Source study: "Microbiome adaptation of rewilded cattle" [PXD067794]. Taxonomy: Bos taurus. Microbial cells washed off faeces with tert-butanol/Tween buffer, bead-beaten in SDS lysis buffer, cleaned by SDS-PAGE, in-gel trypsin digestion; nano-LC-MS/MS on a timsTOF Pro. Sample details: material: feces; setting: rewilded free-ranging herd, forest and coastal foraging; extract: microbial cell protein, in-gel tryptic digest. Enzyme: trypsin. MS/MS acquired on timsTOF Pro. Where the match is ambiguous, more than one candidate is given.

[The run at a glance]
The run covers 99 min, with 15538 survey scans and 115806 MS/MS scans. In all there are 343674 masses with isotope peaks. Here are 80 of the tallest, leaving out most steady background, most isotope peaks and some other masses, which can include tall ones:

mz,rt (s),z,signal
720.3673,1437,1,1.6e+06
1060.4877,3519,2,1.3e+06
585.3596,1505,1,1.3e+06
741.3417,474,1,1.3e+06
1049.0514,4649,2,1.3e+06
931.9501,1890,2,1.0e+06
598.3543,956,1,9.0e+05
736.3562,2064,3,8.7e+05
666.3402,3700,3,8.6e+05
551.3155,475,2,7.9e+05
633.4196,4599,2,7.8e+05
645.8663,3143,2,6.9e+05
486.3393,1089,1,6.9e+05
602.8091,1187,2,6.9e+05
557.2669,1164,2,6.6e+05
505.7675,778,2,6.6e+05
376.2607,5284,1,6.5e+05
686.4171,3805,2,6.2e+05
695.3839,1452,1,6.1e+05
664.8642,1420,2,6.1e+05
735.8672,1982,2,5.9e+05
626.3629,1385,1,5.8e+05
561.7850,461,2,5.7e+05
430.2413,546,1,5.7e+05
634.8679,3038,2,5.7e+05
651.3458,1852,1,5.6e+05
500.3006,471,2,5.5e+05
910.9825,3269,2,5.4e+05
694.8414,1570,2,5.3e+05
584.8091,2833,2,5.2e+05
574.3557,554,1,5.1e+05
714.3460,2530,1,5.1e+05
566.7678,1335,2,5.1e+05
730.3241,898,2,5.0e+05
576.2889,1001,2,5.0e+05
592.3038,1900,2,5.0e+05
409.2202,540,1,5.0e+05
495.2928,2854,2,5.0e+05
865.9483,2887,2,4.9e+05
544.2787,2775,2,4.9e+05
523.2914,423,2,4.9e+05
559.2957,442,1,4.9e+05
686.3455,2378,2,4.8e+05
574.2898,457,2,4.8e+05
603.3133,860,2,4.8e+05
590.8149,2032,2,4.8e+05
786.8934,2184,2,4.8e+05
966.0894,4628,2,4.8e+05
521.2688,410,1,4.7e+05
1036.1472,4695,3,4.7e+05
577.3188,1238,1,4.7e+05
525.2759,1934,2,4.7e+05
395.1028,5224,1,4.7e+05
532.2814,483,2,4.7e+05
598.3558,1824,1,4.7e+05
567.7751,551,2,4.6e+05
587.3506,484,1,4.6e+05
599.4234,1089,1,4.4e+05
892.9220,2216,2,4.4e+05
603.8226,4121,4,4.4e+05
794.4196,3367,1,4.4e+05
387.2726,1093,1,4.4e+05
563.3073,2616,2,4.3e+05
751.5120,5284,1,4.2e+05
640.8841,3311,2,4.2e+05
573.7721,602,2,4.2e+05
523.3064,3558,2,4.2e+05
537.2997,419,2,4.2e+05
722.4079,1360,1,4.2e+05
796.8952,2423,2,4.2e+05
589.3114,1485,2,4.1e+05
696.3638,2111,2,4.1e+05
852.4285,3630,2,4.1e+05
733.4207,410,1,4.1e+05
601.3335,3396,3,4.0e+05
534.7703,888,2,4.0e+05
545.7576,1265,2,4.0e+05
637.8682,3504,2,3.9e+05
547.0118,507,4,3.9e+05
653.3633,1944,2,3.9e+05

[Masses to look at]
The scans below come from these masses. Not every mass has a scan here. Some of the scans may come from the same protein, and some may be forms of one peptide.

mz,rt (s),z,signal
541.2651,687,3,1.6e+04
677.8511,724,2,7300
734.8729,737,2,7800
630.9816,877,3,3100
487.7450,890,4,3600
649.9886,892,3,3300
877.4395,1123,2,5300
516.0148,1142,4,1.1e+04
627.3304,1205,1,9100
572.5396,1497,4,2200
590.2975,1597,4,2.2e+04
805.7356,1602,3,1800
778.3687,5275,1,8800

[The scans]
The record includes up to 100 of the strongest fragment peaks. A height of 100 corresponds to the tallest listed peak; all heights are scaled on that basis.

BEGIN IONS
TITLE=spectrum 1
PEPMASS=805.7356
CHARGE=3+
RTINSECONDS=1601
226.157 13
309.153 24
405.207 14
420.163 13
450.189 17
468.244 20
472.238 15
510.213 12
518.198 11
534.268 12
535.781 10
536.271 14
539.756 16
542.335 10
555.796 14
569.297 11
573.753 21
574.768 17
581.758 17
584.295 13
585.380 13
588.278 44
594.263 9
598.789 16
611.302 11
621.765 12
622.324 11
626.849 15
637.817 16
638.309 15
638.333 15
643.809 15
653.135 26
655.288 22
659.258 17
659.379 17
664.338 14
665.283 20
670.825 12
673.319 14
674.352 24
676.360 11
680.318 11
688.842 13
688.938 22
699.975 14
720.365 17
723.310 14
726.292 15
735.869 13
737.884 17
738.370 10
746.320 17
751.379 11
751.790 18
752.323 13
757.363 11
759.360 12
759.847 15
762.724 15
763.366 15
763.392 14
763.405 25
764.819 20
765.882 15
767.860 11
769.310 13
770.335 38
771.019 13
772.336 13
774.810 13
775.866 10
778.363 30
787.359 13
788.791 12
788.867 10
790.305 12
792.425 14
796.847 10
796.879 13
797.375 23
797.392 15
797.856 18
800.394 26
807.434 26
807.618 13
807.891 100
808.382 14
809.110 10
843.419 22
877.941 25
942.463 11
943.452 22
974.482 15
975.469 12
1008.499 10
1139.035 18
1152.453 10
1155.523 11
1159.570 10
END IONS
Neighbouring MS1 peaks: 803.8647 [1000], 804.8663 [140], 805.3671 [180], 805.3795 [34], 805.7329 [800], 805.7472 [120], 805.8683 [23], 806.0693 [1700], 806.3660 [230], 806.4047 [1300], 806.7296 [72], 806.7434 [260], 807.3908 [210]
Top hit: not identified

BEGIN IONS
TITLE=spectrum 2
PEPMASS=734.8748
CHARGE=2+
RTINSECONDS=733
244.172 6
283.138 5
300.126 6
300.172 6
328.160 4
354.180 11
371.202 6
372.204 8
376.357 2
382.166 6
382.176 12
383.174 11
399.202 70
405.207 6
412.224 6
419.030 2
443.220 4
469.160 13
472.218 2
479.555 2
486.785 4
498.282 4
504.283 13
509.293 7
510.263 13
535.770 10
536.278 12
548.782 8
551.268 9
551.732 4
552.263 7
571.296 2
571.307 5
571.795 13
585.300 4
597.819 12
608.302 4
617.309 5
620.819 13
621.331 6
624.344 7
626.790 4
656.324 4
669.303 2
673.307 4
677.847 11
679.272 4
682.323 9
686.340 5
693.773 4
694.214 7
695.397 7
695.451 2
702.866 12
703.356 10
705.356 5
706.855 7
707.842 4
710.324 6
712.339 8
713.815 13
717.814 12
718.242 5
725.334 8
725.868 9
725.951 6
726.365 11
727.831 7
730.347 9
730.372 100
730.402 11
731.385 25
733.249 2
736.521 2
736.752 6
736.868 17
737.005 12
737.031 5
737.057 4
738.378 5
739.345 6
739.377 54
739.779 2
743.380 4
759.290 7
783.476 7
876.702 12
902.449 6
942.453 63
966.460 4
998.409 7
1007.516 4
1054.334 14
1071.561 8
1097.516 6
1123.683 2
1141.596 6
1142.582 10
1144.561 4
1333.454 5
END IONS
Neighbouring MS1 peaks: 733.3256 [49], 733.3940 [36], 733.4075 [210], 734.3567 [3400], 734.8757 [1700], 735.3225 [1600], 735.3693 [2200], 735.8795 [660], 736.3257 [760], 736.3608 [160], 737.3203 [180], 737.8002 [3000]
Top hit: GGNVAKPDPEVTER
Match confidence: confident
Could also be: none close
Source protein: Hemopexin (HPX, Q3SZV7)
Peak identities: b4 (328.160) | a5 (371.202) | b5-NH3 (382.176) | b5 (399.202) | y3 (405.207) | y4 (504.283) | b6-H2O (509.293) | b6-NH3 (510.263) | y9²⁺ (535.770) | y10²⁺ (571.296) | y11²⁺ (620.819) | b7 (624.344) | y12²⁺ (677.847) | precursor-H2O²⁺ (725.868) | precursor-NH3²⁺ (726.365) | y6 (730.372) | b8 (739.377) | y8 (942.453) | y10 (1141.596)

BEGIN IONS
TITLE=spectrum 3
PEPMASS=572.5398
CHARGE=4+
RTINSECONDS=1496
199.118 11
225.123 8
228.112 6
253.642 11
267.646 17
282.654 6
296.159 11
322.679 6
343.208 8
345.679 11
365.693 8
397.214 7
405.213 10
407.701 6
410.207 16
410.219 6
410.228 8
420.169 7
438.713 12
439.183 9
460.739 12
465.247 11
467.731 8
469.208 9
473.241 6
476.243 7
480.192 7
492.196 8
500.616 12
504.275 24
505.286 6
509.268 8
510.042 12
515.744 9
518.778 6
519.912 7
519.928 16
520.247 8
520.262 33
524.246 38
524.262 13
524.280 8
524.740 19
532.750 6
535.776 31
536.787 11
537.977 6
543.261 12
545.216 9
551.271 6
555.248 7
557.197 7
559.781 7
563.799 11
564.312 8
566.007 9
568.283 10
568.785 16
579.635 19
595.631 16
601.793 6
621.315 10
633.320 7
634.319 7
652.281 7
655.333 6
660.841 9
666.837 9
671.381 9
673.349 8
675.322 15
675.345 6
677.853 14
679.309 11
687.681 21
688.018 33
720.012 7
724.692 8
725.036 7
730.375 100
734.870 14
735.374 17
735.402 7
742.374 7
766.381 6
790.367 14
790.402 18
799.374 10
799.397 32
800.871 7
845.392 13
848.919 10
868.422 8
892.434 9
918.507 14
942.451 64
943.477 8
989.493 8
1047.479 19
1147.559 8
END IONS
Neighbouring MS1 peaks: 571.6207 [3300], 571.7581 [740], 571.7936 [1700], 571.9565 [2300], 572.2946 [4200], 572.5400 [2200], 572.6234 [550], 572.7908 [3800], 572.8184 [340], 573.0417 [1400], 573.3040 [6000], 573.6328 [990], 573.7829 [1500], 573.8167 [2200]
Compared with scan 2, this peptide measures about 818.40 Da heavier. The peaks in common include scan 2's y3, y4, y6, y8, y9²⁺ and y12²⁺.
Top hit: PELGHGVEGGNVAKPDPEVTER
Match confidence: confident
Could also be: none close
Source protein: Hemopexin (HPX, Q3SZV7)
Peak identities: b7²⁺ (345.679) | y6²⁺ (365.693) | b4 (397.214) | y3 (405.213) | b8²⁺ (410.207) | b9²⁺ (438.713) | int PDPE (439.183) | y4 (504.275) | b16³⁺ (519.928) | b11²⁺ (524.246) | y9²⁺ (535.776) | precursor-NH3⁴⁺ (568.283) | y5 (633.320) | b14²⁺ (673.349) | y12²⁺ (677.853) | y20³⁺ (687.681) | y20³⁺ M+1 (688.018) | y6 (730.375) | y14²⁺ (734.870) | y14²⁺ M+1 (735.374) | y15-H2O²⁺ (790.402) | y15²⁺ (799.397) | y7 (845.392) | y16²⁺ (848.919) | y17-H2O²⁺ (868.422) | b18²⁺ (892.434) | y8 (942.451) | b11 (1047.479)

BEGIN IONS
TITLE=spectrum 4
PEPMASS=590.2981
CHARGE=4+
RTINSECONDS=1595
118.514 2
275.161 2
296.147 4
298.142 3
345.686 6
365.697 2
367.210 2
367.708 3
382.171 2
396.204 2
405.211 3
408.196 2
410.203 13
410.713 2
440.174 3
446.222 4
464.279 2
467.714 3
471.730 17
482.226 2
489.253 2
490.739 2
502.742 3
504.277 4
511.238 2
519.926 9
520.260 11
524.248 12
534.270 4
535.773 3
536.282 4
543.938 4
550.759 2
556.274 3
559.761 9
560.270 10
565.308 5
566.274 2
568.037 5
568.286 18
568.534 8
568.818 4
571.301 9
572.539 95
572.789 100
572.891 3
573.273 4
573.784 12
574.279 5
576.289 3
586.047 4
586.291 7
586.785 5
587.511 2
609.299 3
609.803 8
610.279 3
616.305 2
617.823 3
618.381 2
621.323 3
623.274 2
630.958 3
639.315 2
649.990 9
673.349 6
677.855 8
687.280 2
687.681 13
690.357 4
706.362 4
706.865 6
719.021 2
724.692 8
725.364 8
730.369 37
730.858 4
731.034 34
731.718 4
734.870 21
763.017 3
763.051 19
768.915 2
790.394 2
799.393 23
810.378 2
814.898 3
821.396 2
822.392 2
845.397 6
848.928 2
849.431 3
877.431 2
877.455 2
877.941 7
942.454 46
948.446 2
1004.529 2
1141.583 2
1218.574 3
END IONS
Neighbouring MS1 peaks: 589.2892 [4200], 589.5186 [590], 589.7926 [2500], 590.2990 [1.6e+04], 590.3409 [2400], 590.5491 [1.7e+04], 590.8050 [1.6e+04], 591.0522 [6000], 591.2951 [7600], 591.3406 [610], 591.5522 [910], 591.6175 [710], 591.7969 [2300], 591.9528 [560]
Compared with scan 3, the neutral mass is about 71.03 Da heavier. Recurring here: scan 3's y7, y8, y9²⁺, y12²⁺, y14²⁺, y15²⁺, y16²⁺ and y20³⁺. Moved by the same mass, divided by the ion's charge: that scan's b11²⁺ to 559.761 (b12²⁺ here).
Top hit: APELGHGVEGGNVAKPDPEVTER
Match confidence: confident
Could also be: none close
Source protein: Hemopexin (HPX, Q3SZV7)
Peak identities: b3 (298.142) | y6²⁺ (365.697) | y3 (405.211) | y8²⁺ (471.730) | b11²⁺ (502.742) | y4 (504.277) | int PELGH (534.270) | y9²⁺ (535.773) | b12-H2O²⁺ (550.759) | b12²⁺ (559.761) | y10²⁺ (571.301) | y22⁴⁺ (572.539) | y22⁴⁺ M+1 (572.789) | precursor-NH3⁴⁺ (586.047) | b13²⁺ (609.299) | y5-NH3 (616.305) | y19³⁺ (649.990) | y12²⁺ (677.855) | y20³⁺ (687.681) | y13²⁺ (706.362) | y13²⁺ M+1 (706.865) | y6 (730.369) | y14²⁺ (734.870) | y22³⁺ (763.051) | y15-H2O²⁺ (790.394) | y15²⁺ (799.393) | b17²⁺ (814.898) | y7 (845.397) | y16²⁺ (848.928) | y16²⁺ M+1 (849.431) | y17²⁺ (877.431) | y8 (942.454) | y10 (1141.583)

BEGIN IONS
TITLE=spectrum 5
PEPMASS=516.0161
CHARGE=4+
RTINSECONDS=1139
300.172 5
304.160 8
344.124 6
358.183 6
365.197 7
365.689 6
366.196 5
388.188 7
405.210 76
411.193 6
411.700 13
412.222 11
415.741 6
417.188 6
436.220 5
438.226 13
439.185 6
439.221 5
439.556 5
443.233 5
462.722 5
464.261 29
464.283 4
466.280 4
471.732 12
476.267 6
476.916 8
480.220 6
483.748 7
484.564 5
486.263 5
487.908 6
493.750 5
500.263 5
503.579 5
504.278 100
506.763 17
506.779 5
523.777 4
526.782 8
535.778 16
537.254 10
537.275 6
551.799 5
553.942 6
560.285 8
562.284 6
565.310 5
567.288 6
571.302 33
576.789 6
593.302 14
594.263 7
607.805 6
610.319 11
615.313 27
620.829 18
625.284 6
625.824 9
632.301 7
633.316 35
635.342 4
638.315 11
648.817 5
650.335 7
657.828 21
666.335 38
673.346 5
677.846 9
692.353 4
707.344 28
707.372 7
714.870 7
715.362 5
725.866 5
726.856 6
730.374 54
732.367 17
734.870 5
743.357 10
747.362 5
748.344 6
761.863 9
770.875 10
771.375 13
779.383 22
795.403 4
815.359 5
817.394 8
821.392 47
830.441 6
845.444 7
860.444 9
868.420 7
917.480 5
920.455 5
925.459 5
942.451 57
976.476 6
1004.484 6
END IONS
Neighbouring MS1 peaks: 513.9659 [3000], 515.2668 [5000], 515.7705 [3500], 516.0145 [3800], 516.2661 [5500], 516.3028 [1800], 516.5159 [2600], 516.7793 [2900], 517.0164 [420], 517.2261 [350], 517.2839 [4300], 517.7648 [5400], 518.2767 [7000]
Compared with scan 3, the neutral mass is about 226.09 Da lighter. Recurring here: that scan's y4, y5, y6, y6²⁺, y8, y9²⁺, y12²⁺ and y14²⁺. Moved by the same mass, divided by the ion's charge: scan 3's b11 to 821.392 (b9 here), b11²⁺ to 411.193 (b9²⁺ here), b18²⁺ to 779.383 (b16²⁺ here).
Top hit: LGHGVEGGNVAKPDPEVTER
Match confidence: confident
Could also be: none close
Source protein: Hemopexin (HPX, Q3SZV7)
Peak identities: y2 (304.160) | b4 (365.197) | y6²⁺ (365.689) | y3-NH3 (388.188) | y3 (405.210) | b9²⁺ (411.193) | int PDPE (439.185) | y17⁴⁺ (439.221) | y8-H2O²⁺ (462.722) | b5 (464.261) | y8²⁺ (471.732) | b15³⁺ (476.916) | y4-H2O (486.263) | y4 (504.278) | y9-H2O²⁺ (526.782) | y9²⁺ (535.778) | y10-H2O²⁺ (562.284) | a6 (565.310) | y10²⁺ (571.302) | b6 (593.302) | y5-H2O (615.313) | y11²⁺ (620.829) | y5 (633.316) | b7 (650.335) | b14-NH3²⁺ (657.828) | b14²⁺ (666.335) | y12²⁺ (677.846) | b8 (707.344) | b15²⁺ (714.870) | y14-H2O²⁺ (725.866) | y6 (730.374) | y14²⁺ (734.870) | b16-NH3²⁺ (770.875) | b16-NH3²⁺ M+1 (771.375) | b16²⁺ (779.383) | b9 (821.392) | y17-H2O²⁺ (868.420) | b10 (920.455) | y8 (942.451)

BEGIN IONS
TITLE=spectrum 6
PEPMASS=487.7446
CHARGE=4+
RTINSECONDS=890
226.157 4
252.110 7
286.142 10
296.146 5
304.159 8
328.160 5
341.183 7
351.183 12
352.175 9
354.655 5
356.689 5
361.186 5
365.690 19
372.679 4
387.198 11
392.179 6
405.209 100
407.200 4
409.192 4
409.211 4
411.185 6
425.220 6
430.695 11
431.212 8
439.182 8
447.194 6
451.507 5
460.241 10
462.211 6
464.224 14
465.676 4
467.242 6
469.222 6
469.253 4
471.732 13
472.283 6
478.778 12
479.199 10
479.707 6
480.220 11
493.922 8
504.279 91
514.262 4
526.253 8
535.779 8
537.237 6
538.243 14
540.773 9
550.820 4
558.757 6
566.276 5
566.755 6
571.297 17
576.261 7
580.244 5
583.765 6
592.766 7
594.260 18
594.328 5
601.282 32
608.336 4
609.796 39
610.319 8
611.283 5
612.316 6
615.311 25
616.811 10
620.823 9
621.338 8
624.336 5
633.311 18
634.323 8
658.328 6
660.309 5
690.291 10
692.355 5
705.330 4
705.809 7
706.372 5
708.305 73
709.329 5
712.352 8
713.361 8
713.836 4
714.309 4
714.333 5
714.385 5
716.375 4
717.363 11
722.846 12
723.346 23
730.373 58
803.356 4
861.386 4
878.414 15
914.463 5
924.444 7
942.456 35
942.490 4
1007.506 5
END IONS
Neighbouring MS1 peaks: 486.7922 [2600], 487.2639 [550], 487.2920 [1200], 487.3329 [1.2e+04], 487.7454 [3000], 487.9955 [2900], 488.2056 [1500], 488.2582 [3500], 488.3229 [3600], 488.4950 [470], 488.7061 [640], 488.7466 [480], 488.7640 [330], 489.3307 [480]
Relative to scan 5, the neutral mass is about 113.09 Da lighter. Recurring here: scan 5's y5, y6, y6²⁺, y8, y8²⁺, y9²⁺, y10²⁺ and y11²⁺. Moved by the same mass: that scan's b4 to 252.110 (b3 here), b5 to 351.183 (b4 here), b6 to 480.220 (b5 here), b7 to 537.237 (b6 here), b8 to 594.260 (b7 here).
Top hit: GHGVEGGNVAKPDPEVTER
Match confidence: confident
Could also be: none close
Source protein: Hemopexin (HPX, Q3SZV7)
Peak identities: int KP (226.157) | b3 (252.110) | int GVE (286.142) | y2 (304.159) | int GGNV (328.160) | int KPD (341.183) | b4 (351.183) | b8²⁺ (354.655) | y6-H2O²⁺ (356.689) | y6²⁺ (365.690) | y3-H2O (387.198) | y3 (405.209) | int PDPE (439.182) | b5-H2O (462.211) | y8²⁺ (471.732) | b5 (480.220) | y4 (504.279) | y9²⁺ (535.779) | b6 (537.237) | y10²⁺ (571.297) | b7-H2O (576.261) | b7 (594.260) | b13-NH3²⁺ (601.282) | b13²⁺ (609.796) | y11-NH3²⁺ (612.316) | y5-H2O (615.311) | y11²⁺ (620.823) | y5 (633.311) | b14²⁺ (658.328) | b8-H2O (690.291) | y13²⁺ (706.372) | b8 (708.305) | y6-H2O (712.352) | b15-H2O²⁺ (713.836) | b15-NH3²⁺ (714.333) | b15²⁺ (722.846) | y6 (730.373) | b10-NH3 (861.386) | b10 (878.414) | y8-H2O (924.444) | y8 (942.456)

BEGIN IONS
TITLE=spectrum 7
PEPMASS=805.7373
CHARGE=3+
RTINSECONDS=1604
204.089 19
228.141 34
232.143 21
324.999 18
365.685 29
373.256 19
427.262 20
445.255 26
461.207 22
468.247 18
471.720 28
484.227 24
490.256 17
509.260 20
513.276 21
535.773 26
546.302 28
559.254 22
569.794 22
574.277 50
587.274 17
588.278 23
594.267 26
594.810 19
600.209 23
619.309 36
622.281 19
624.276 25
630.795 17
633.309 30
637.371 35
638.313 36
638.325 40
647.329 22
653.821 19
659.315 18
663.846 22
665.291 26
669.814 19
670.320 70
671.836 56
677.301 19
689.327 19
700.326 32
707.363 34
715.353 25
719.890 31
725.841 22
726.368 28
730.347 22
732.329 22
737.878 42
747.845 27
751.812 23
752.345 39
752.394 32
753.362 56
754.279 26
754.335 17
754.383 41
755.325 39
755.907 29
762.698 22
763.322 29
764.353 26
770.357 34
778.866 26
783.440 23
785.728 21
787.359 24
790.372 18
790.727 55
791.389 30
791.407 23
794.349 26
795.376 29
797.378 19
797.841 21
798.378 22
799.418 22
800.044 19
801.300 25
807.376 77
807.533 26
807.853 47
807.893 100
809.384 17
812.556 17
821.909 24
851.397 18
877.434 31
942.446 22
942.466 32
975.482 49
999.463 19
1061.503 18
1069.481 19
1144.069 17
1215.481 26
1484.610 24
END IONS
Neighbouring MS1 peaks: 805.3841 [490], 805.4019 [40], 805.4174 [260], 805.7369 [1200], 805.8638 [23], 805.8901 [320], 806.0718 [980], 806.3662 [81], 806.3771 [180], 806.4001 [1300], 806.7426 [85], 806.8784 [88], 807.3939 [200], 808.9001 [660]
Top hit: [Carbamidomethyl]-APELGHGVEGGNVAKPDPEVTER
Match confidence: doubtful
Could also be: none close
Source protein: Hemopexin (HPX, Q3SZV7), if the peptide is right
Peak identities: y6²⁺ (365.685) | b4 (468.247) | y8²⁺ (471.720) | y9²⁺ (535.773) | b12²⁺ (588.278) | y5 (633.309) | y14-NH3²⁺ (726.368) | y15-H2O²⁺ (790.372) | precursor-NH3³⁺ (800.044) | y17²⁺ (877.434) | y8 (942.446) | b11 (1061.503) | y22²⁺ (1144.069)

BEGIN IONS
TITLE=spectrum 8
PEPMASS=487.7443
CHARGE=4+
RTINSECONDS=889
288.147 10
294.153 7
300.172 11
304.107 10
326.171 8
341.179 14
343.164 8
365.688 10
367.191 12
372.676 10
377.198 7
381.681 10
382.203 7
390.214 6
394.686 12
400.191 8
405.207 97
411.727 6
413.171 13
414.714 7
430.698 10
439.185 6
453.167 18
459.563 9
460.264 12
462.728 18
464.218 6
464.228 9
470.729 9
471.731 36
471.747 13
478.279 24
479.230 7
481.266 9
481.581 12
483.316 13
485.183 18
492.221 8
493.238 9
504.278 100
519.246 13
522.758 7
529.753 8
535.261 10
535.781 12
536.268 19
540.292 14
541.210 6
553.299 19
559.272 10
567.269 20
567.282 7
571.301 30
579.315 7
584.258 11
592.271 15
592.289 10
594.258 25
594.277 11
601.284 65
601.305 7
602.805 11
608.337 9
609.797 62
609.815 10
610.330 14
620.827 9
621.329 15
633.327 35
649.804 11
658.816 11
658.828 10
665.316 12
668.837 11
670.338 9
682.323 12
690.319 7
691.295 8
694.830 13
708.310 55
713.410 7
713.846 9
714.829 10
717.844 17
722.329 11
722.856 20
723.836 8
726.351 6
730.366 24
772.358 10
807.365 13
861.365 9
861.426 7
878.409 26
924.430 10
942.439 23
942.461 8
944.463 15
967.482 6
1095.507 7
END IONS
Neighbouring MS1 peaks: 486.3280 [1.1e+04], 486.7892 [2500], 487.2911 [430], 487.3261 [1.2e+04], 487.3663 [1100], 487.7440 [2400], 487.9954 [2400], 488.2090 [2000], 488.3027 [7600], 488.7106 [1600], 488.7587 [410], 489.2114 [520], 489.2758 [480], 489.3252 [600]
The same precursor as scan 6 and at about the same time. Shared peaks include that scan's y5, y6, y6²⁺, y8, y8²⁺, y9²⁺, y10²⁺ and y11²⁺.
Top hit: GHGVEGGNVAKPDPEVTER
Match confidence: confident
Could also be: none close
Source protein: Hemopexin (HPX, Q3SZV7)
Peak identities: int PEV (326.171) | int KPD (341.179) | int GVEG (343.164) | y6²⁺ (365.688) | y3 (405.207) | b10-H2O²⁺ (430.698) | int PDPE (439.185) | y8-H2O²⁺ (462.728) | y8²⁺ (471.731) | y4 (504.278) | y9²⁺ (535.781) | y10²⁺ (571.301) | b7 (594.258) | b13-NH3²⁺ (601.284) | b13²⁺ (609.797) | y11²⁺ (620.827) | y5 (633.327) | b14-NH3²⁺ (649.804) | y12-H2O²⁺ (668.837) | b8 (708.310) | b15-H2O²⁺ (713.846) | b15²⁺ (722.856) | y14-NH3²⁺ (726.351) | y6 (730.366) | b9 (807.365) | b10 (878.409) | y8-H2O (924.430) | y8 (942.461)

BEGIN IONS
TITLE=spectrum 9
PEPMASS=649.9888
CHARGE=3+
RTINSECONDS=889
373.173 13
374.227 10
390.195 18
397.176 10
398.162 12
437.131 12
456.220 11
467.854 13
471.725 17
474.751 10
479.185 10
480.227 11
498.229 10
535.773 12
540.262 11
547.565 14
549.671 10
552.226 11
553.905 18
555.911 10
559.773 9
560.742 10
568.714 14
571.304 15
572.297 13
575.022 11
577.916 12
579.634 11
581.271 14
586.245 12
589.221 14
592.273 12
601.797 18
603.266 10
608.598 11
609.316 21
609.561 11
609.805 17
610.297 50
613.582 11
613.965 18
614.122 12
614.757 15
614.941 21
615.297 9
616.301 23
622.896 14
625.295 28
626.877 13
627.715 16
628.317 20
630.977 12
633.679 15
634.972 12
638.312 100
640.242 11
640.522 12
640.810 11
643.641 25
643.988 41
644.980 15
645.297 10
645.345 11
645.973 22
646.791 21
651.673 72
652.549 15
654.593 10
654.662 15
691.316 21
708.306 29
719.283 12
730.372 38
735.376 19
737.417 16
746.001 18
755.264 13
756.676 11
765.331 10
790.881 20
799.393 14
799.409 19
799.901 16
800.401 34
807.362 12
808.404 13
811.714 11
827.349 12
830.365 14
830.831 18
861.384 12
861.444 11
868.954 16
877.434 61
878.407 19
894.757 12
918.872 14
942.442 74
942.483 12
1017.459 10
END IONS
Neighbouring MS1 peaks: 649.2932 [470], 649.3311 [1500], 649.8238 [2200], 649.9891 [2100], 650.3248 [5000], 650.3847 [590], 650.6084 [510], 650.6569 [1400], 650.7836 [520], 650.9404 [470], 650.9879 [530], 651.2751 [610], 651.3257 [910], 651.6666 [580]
The same neutral mass as scan 8, at another charge and at about the same time. Recurring here: that scan's b9, b10, b13²⁺, y6, y8, y8²⁺, y9²⁺ and y10²⁺.
Top hit: GHGVEGGNVAKPDPEVTER
Match confidence: fairly confident
Could also be: none close
Source protein: Hemopexin (HPX, Q3SZV7)
Peak identities: y8²⁺ (471.725) | b5 (480.227) | y9²⁺ (535.773) | y10²⁺ (571.304) | b13²⁺ (609.805) | y5-NH3 (616.301) | y18³⁺ (630.977) | precursor-H2O³⁺ (643.988) | b8 (708.306) | y6 (730.372) | y15-NH3²⁺ (790.881) | y15²⁺ (799.393) | y15²⁺ M+1 (799.901) | b9 (807.362) | b10-NH3 (861.384) | y17²⁺ (877.434) | b10 (878.407) | y8 (942.442)

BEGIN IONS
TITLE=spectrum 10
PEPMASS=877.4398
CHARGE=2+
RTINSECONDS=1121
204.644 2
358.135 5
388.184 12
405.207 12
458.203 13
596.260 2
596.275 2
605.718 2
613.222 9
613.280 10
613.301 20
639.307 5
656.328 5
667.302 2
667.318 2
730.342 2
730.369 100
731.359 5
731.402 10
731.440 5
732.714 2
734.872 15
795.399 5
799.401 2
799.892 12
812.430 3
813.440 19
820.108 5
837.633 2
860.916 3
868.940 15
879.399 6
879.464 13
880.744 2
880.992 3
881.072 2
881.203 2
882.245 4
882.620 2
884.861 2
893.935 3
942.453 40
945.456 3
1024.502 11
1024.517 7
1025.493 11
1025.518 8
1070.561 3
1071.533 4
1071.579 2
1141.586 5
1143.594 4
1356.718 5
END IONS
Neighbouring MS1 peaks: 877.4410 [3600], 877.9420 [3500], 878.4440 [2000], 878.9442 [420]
Compared with scan 9, this peptide measures about 194.08 Da lighter. The peaks in common include scan 9's y6, y8 and y15²⁺.
Top hit: GVEGGNVAKPDPEVTER
Match confidence: fairly confident
Could also be: none close
Source protein: Hemopexin (HPX, Q3SZV7)
Peak identities: int EGGN (358.135) | y3-NH3 (388.184) | y3 (405.207) | b7-NH3 (596.275) | b7 (613.301) | b8-NH3 (667.302) | y6 (730.369) | y14²⁺ (734.872) | b9-NH3 (795.399) | y15²⁺ (799.401) | b9 (812.430) | precursor-NH3²⁺ (868.940) | y8 (942.453) | b11 (1024.502) | y9 (1070.561) | y10 (1141.586)

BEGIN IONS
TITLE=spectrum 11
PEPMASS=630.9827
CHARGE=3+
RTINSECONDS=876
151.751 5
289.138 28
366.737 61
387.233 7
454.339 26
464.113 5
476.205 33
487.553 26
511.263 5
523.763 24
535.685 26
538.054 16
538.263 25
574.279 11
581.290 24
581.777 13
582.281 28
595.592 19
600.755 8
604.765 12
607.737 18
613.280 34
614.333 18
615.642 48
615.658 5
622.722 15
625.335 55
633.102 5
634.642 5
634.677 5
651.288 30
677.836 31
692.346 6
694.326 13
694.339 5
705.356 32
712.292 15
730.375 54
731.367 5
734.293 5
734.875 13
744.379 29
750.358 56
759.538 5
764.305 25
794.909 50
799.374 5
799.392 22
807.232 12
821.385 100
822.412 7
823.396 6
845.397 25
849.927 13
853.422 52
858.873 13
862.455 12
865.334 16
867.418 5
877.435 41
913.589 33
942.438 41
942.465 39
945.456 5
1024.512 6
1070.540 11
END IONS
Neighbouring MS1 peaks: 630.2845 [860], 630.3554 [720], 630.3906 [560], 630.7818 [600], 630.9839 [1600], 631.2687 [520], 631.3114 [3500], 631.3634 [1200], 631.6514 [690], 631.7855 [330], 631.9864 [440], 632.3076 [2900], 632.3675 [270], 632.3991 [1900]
Against scan 9, this peptide measures about 57.02 Da lighter. The peaks in common include scan 9's y6, y15²⁺ and y17²⁺. Moved by the same mass, divided by the ion's charge: scan 9's b8 to 651.288 (b7 here), b9 to 750.358 (b8 here), b10 to 821.385 (b9 here), b13²⁺ to 581.290 (b12²⁺ here).
Top hit: HGVEGGNVAKPDPEVTER
Match confidence: confident
Could also be: none close
Source protein: Hemopexin (HPX, Q3SZV7)
Peak identities: b11²⁺ (523.763) | b12²⁺ (581.290) | b7 (651.288) | b14²⁺ (694.339) | y6 (730.375) | y14²⁺ (734.875) | b8 (750.358) | y15²⁺ (799.392) | b9 (821.385) | y7 (845.397) | y17²⁺ (877.435) | y8 (942.465) | y9 (1070.540)

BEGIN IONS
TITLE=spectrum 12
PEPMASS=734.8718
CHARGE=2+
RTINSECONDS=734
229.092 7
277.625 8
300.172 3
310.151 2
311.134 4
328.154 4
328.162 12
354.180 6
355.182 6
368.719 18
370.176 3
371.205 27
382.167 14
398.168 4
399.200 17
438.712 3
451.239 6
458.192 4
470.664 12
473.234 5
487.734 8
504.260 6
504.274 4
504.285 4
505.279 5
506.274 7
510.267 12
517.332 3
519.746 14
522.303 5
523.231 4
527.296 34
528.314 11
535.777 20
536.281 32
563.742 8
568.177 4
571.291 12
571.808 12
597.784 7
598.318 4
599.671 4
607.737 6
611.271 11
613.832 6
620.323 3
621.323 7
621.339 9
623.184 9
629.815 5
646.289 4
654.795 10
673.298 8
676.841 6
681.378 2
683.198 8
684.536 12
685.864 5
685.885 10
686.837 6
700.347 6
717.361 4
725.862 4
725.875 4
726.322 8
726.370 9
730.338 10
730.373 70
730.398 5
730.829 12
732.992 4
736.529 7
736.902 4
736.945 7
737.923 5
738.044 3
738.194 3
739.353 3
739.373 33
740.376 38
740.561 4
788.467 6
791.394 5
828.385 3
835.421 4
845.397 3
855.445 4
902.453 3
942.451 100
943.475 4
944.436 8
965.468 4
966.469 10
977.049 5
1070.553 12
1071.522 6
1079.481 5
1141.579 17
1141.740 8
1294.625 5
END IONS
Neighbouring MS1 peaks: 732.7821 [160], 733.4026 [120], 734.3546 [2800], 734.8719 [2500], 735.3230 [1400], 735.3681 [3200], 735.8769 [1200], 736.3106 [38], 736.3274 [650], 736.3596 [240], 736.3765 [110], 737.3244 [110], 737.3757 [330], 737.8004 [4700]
The same precursor as scan 2 and at about the same time. Shared peaks include scan 2's b5, b8, y4, y6, y8, y9²⁺, y10 and y10²⁺.
Top hit: GGNVAKPDPEVTER
Match confidence: confident
Could also be: none close
Source protein: Hemopexin (HPX, Q3SZV7)
Peak identities: b3 (229.092) | b4-H2O (310.151) | b4-NH3 (311.134) | b4 (328.162) | a5 (371.205) | b5-NH3 (382.167) | b5 (399.200) | y4 (504.274) | b6-NH3 (510.267) | b6 (527.296) | y9²⁺ (535.777) | y10²⁺ (571.291) | precursor-H2O²⁺ (725.862) | precursor-NH3²⁺ (726.370) | y6 (730.373) | b8 (739.373) | y7-NH3 (828.385) | y7 (845.397) | y8 (942.451) | b10 (965.468) | y9 (1070.553) | y10 (1141.579) | b13 (1294.625)

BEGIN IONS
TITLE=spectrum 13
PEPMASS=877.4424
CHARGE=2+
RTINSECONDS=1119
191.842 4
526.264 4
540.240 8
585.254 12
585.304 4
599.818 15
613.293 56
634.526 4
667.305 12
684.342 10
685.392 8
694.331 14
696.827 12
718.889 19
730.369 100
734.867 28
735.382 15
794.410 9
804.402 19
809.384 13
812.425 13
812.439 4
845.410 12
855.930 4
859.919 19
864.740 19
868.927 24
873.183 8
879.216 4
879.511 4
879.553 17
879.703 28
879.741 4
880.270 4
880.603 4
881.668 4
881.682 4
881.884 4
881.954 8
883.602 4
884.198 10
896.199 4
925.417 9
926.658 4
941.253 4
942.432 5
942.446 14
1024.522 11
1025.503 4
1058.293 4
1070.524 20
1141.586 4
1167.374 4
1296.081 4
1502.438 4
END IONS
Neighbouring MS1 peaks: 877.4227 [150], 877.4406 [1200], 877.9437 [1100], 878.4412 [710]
Same precursor as scan 10 and at about the same time. The peaks in common include scan 10's b7, b9, b11, y6, y8, y10 and y14²⁺.
Top hit: GVEGGNVAKPDPEVTER
Match confidence: leaning
Could also be: none close
Source protein: Hemopexin (HPX, Q3SZV7), if the peptide is right
Peak identities: b7 (613.293) | b8-NH3 (667.305) | b8 (684.342) | y6 (730.369) | y14²⁺ (734.867) | b9-H2O (794.410) | b9 (812.425) | y7 (845.410) | precursor-NH3²⁺ (868.927) | y8-NH3 (925.417) | y8 (942.446) | b11 (1024.522) | y10 (1141.586)

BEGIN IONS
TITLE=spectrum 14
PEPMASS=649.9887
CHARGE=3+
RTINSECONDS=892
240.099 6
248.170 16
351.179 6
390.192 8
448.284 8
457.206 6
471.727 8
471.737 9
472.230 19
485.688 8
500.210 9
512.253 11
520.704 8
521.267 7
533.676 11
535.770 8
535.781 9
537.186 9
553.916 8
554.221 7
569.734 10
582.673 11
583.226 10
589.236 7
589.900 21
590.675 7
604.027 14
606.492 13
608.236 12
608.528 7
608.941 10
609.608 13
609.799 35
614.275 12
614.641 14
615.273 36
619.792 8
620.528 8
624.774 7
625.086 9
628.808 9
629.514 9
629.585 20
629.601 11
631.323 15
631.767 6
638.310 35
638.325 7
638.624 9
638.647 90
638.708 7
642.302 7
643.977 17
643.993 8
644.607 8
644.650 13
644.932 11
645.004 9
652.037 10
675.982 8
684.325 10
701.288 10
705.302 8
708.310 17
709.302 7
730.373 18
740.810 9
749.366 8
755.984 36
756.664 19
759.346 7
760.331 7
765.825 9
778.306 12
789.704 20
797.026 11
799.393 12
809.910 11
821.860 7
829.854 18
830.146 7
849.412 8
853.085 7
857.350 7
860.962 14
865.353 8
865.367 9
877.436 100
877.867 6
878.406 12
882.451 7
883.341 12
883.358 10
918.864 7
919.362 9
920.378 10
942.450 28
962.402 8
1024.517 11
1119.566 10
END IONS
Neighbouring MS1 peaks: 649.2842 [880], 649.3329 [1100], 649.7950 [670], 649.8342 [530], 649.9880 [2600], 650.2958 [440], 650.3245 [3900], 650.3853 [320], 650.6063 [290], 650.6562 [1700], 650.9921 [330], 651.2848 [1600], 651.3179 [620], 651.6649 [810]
Same precursor as scan 9 and at about the same time. Recurring here: that scan's b10, b13²⁺, y6, y8, y8²⁺, y9²⁺, y15²⁺ and y17²⁺.
Top hit: GHGVEGGNVAKPDPEVTER
Match confidence: leaning
Could also be: none close
Source protein: Hemopexin (HPX, Q3SZV7), if the peptide is right
Peak identities: b4 (351.179) | y8²⁺ (471.727) | y9²⁺ (535.781) | b13²⁺ (609.799) | precursor-H2O³⁺ (643.993) | b8 (708.310) | y6 (730.373) | y15²⁺ (799.393) | y17²⁺ (877.436) | b10 (878.406) | y8 (942.450)

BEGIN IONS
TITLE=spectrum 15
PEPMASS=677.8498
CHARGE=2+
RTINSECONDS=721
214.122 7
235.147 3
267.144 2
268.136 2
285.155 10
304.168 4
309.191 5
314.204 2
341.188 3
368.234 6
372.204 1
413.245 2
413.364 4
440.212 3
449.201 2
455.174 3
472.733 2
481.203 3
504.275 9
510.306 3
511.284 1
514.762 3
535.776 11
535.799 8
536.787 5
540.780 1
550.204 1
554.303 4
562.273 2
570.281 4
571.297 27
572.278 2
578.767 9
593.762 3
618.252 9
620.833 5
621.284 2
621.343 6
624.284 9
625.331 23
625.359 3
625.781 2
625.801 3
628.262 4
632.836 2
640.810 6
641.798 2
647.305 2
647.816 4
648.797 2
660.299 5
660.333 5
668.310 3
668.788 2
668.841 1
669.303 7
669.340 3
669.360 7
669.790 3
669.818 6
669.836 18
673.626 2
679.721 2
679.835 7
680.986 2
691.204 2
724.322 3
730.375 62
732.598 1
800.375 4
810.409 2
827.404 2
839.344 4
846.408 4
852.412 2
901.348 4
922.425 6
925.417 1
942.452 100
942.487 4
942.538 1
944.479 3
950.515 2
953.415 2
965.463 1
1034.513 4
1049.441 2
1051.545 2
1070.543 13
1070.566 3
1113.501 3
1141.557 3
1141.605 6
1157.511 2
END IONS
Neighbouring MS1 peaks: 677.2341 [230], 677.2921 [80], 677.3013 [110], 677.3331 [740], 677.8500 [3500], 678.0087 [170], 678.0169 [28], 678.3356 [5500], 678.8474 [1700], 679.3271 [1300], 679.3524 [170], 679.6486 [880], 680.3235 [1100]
Relative to scan 12, the neutral mass is about 114.04 Da lighter. Shared peaks include scan 12's y4, y6, y8, y9, y9²⁺ and y10²⁺. Shifted by that mass: that scan's b4 to 214.122 (b2 here), b5 to 285.155 (b3 here), b6 to 413.245 (b4 here), b8 to 625.331 (b6 here).
Top hit: NVAKPDPEVTER
Match confidence: confident
Could also be: none close
Source protein: Hemopexin (HPX, Q3SZV7)
Peak identities: b2 (214.122) | b3-H2O (267.144) | b3 (285.155) | b6-H2O²⁺ (304.168) | b4 (413.245) | y4 (504.275) | b5 (510.306) | y9²⁺ (535.776) | y10²⁺ (571.297) | y11²⁺ (620.833) | b6 (625.331) | precursor-H2O²⁺ (668.841) | precursor-NH3²⁺ (669.340) | y6 (730.375) | y7-H2O (827.404) | y8-NH3 (925.417) | y8 (942.452) | b10-NH3 (1034.513) | b10 (1051.545) | y9 (1070.543) | y10 (1141.605)

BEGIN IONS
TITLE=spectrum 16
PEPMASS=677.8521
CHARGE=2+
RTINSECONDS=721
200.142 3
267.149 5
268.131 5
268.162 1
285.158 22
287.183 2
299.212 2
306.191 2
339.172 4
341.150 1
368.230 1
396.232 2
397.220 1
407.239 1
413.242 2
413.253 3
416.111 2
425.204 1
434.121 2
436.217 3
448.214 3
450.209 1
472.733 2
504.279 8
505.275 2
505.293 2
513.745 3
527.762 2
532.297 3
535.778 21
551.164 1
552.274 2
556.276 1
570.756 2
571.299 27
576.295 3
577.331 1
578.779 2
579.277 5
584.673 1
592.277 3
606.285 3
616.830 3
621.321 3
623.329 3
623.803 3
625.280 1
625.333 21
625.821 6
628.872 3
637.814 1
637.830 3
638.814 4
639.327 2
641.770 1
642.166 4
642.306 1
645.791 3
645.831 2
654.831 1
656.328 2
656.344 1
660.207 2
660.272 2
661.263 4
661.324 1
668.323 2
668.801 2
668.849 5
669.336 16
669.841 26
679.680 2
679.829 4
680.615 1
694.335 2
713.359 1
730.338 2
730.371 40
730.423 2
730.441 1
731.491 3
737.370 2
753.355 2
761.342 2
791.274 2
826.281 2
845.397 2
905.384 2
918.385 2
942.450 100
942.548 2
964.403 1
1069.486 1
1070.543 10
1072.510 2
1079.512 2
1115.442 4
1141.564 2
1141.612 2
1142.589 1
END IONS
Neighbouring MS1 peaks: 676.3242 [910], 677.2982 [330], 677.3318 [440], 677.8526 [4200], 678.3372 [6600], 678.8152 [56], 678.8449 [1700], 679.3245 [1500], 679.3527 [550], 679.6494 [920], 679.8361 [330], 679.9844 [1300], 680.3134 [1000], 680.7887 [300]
Same precursor as scan 15 and at about the same time. The peaks in common include that scan's b4, b6, y4, y6, y8, y9, y9²⁺ and y10²⁺.
Top hit: NVAKPDPEVTER
Match confidence: confident
Could also be: none close
Source protein: Hemopexin (HPX, Q3SZV7)
Peak identities: b3-H2O (267.149) | b3-NH3 (268.131) | b3 (285.158) | b4-NH3 (396.232) | b4 (413.253) | y4 (504.279) | y9²⁺ (535.778) | y10²⁺ (571.299) | b6 (625.333) | precursor-H2O²⁺ (668.849) | precursor-NH3²⁺ (669.336) | y6-NH3 (713.359) | y6 (730.371) | y7 (845.397) | y8 (942.450) | y9 (1070.543) | y10 (1141.564)

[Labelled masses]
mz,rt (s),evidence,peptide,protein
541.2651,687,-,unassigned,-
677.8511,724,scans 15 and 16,NVAKPDPEVTER,HPX
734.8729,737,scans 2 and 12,GGNVAKPDPEVTER,HPX
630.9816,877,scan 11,HGVEGGNVAKPDPEVTER,HPX
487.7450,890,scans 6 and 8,GHGVEGGNVAKPDPEVTER,HPX
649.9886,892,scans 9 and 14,GHGVEGGNVAKPDPEVTER,HPX
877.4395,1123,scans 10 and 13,GVEGGNVAKPDPEVTER,HPX
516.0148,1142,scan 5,LGHGVEGGNVAKPDPEVTER,HPX
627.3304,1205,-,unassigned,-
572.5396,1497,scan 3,PELGHGVEGGNVAKPDPEVTER,HPX
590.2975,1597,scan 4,APELGHGVEGGNVAKPDPEVTER,HPX
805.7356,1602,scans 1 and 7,[Carbamidomethyl]-APELGHGVEGGNVAKPDPEVTER (only a guess),"HPX, if the peptide is right"
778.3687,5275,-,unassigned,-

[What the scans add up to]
- Scans 2, 3, 4, 5, 6, 8, 9, 10, 11, 12, 15 and 16: 8 peptides of Hemopexin (HPX, Q3SZV7). These scans cover residues 29-51 of its 459 residues. Scans 7, 13 and 14 may belong here too.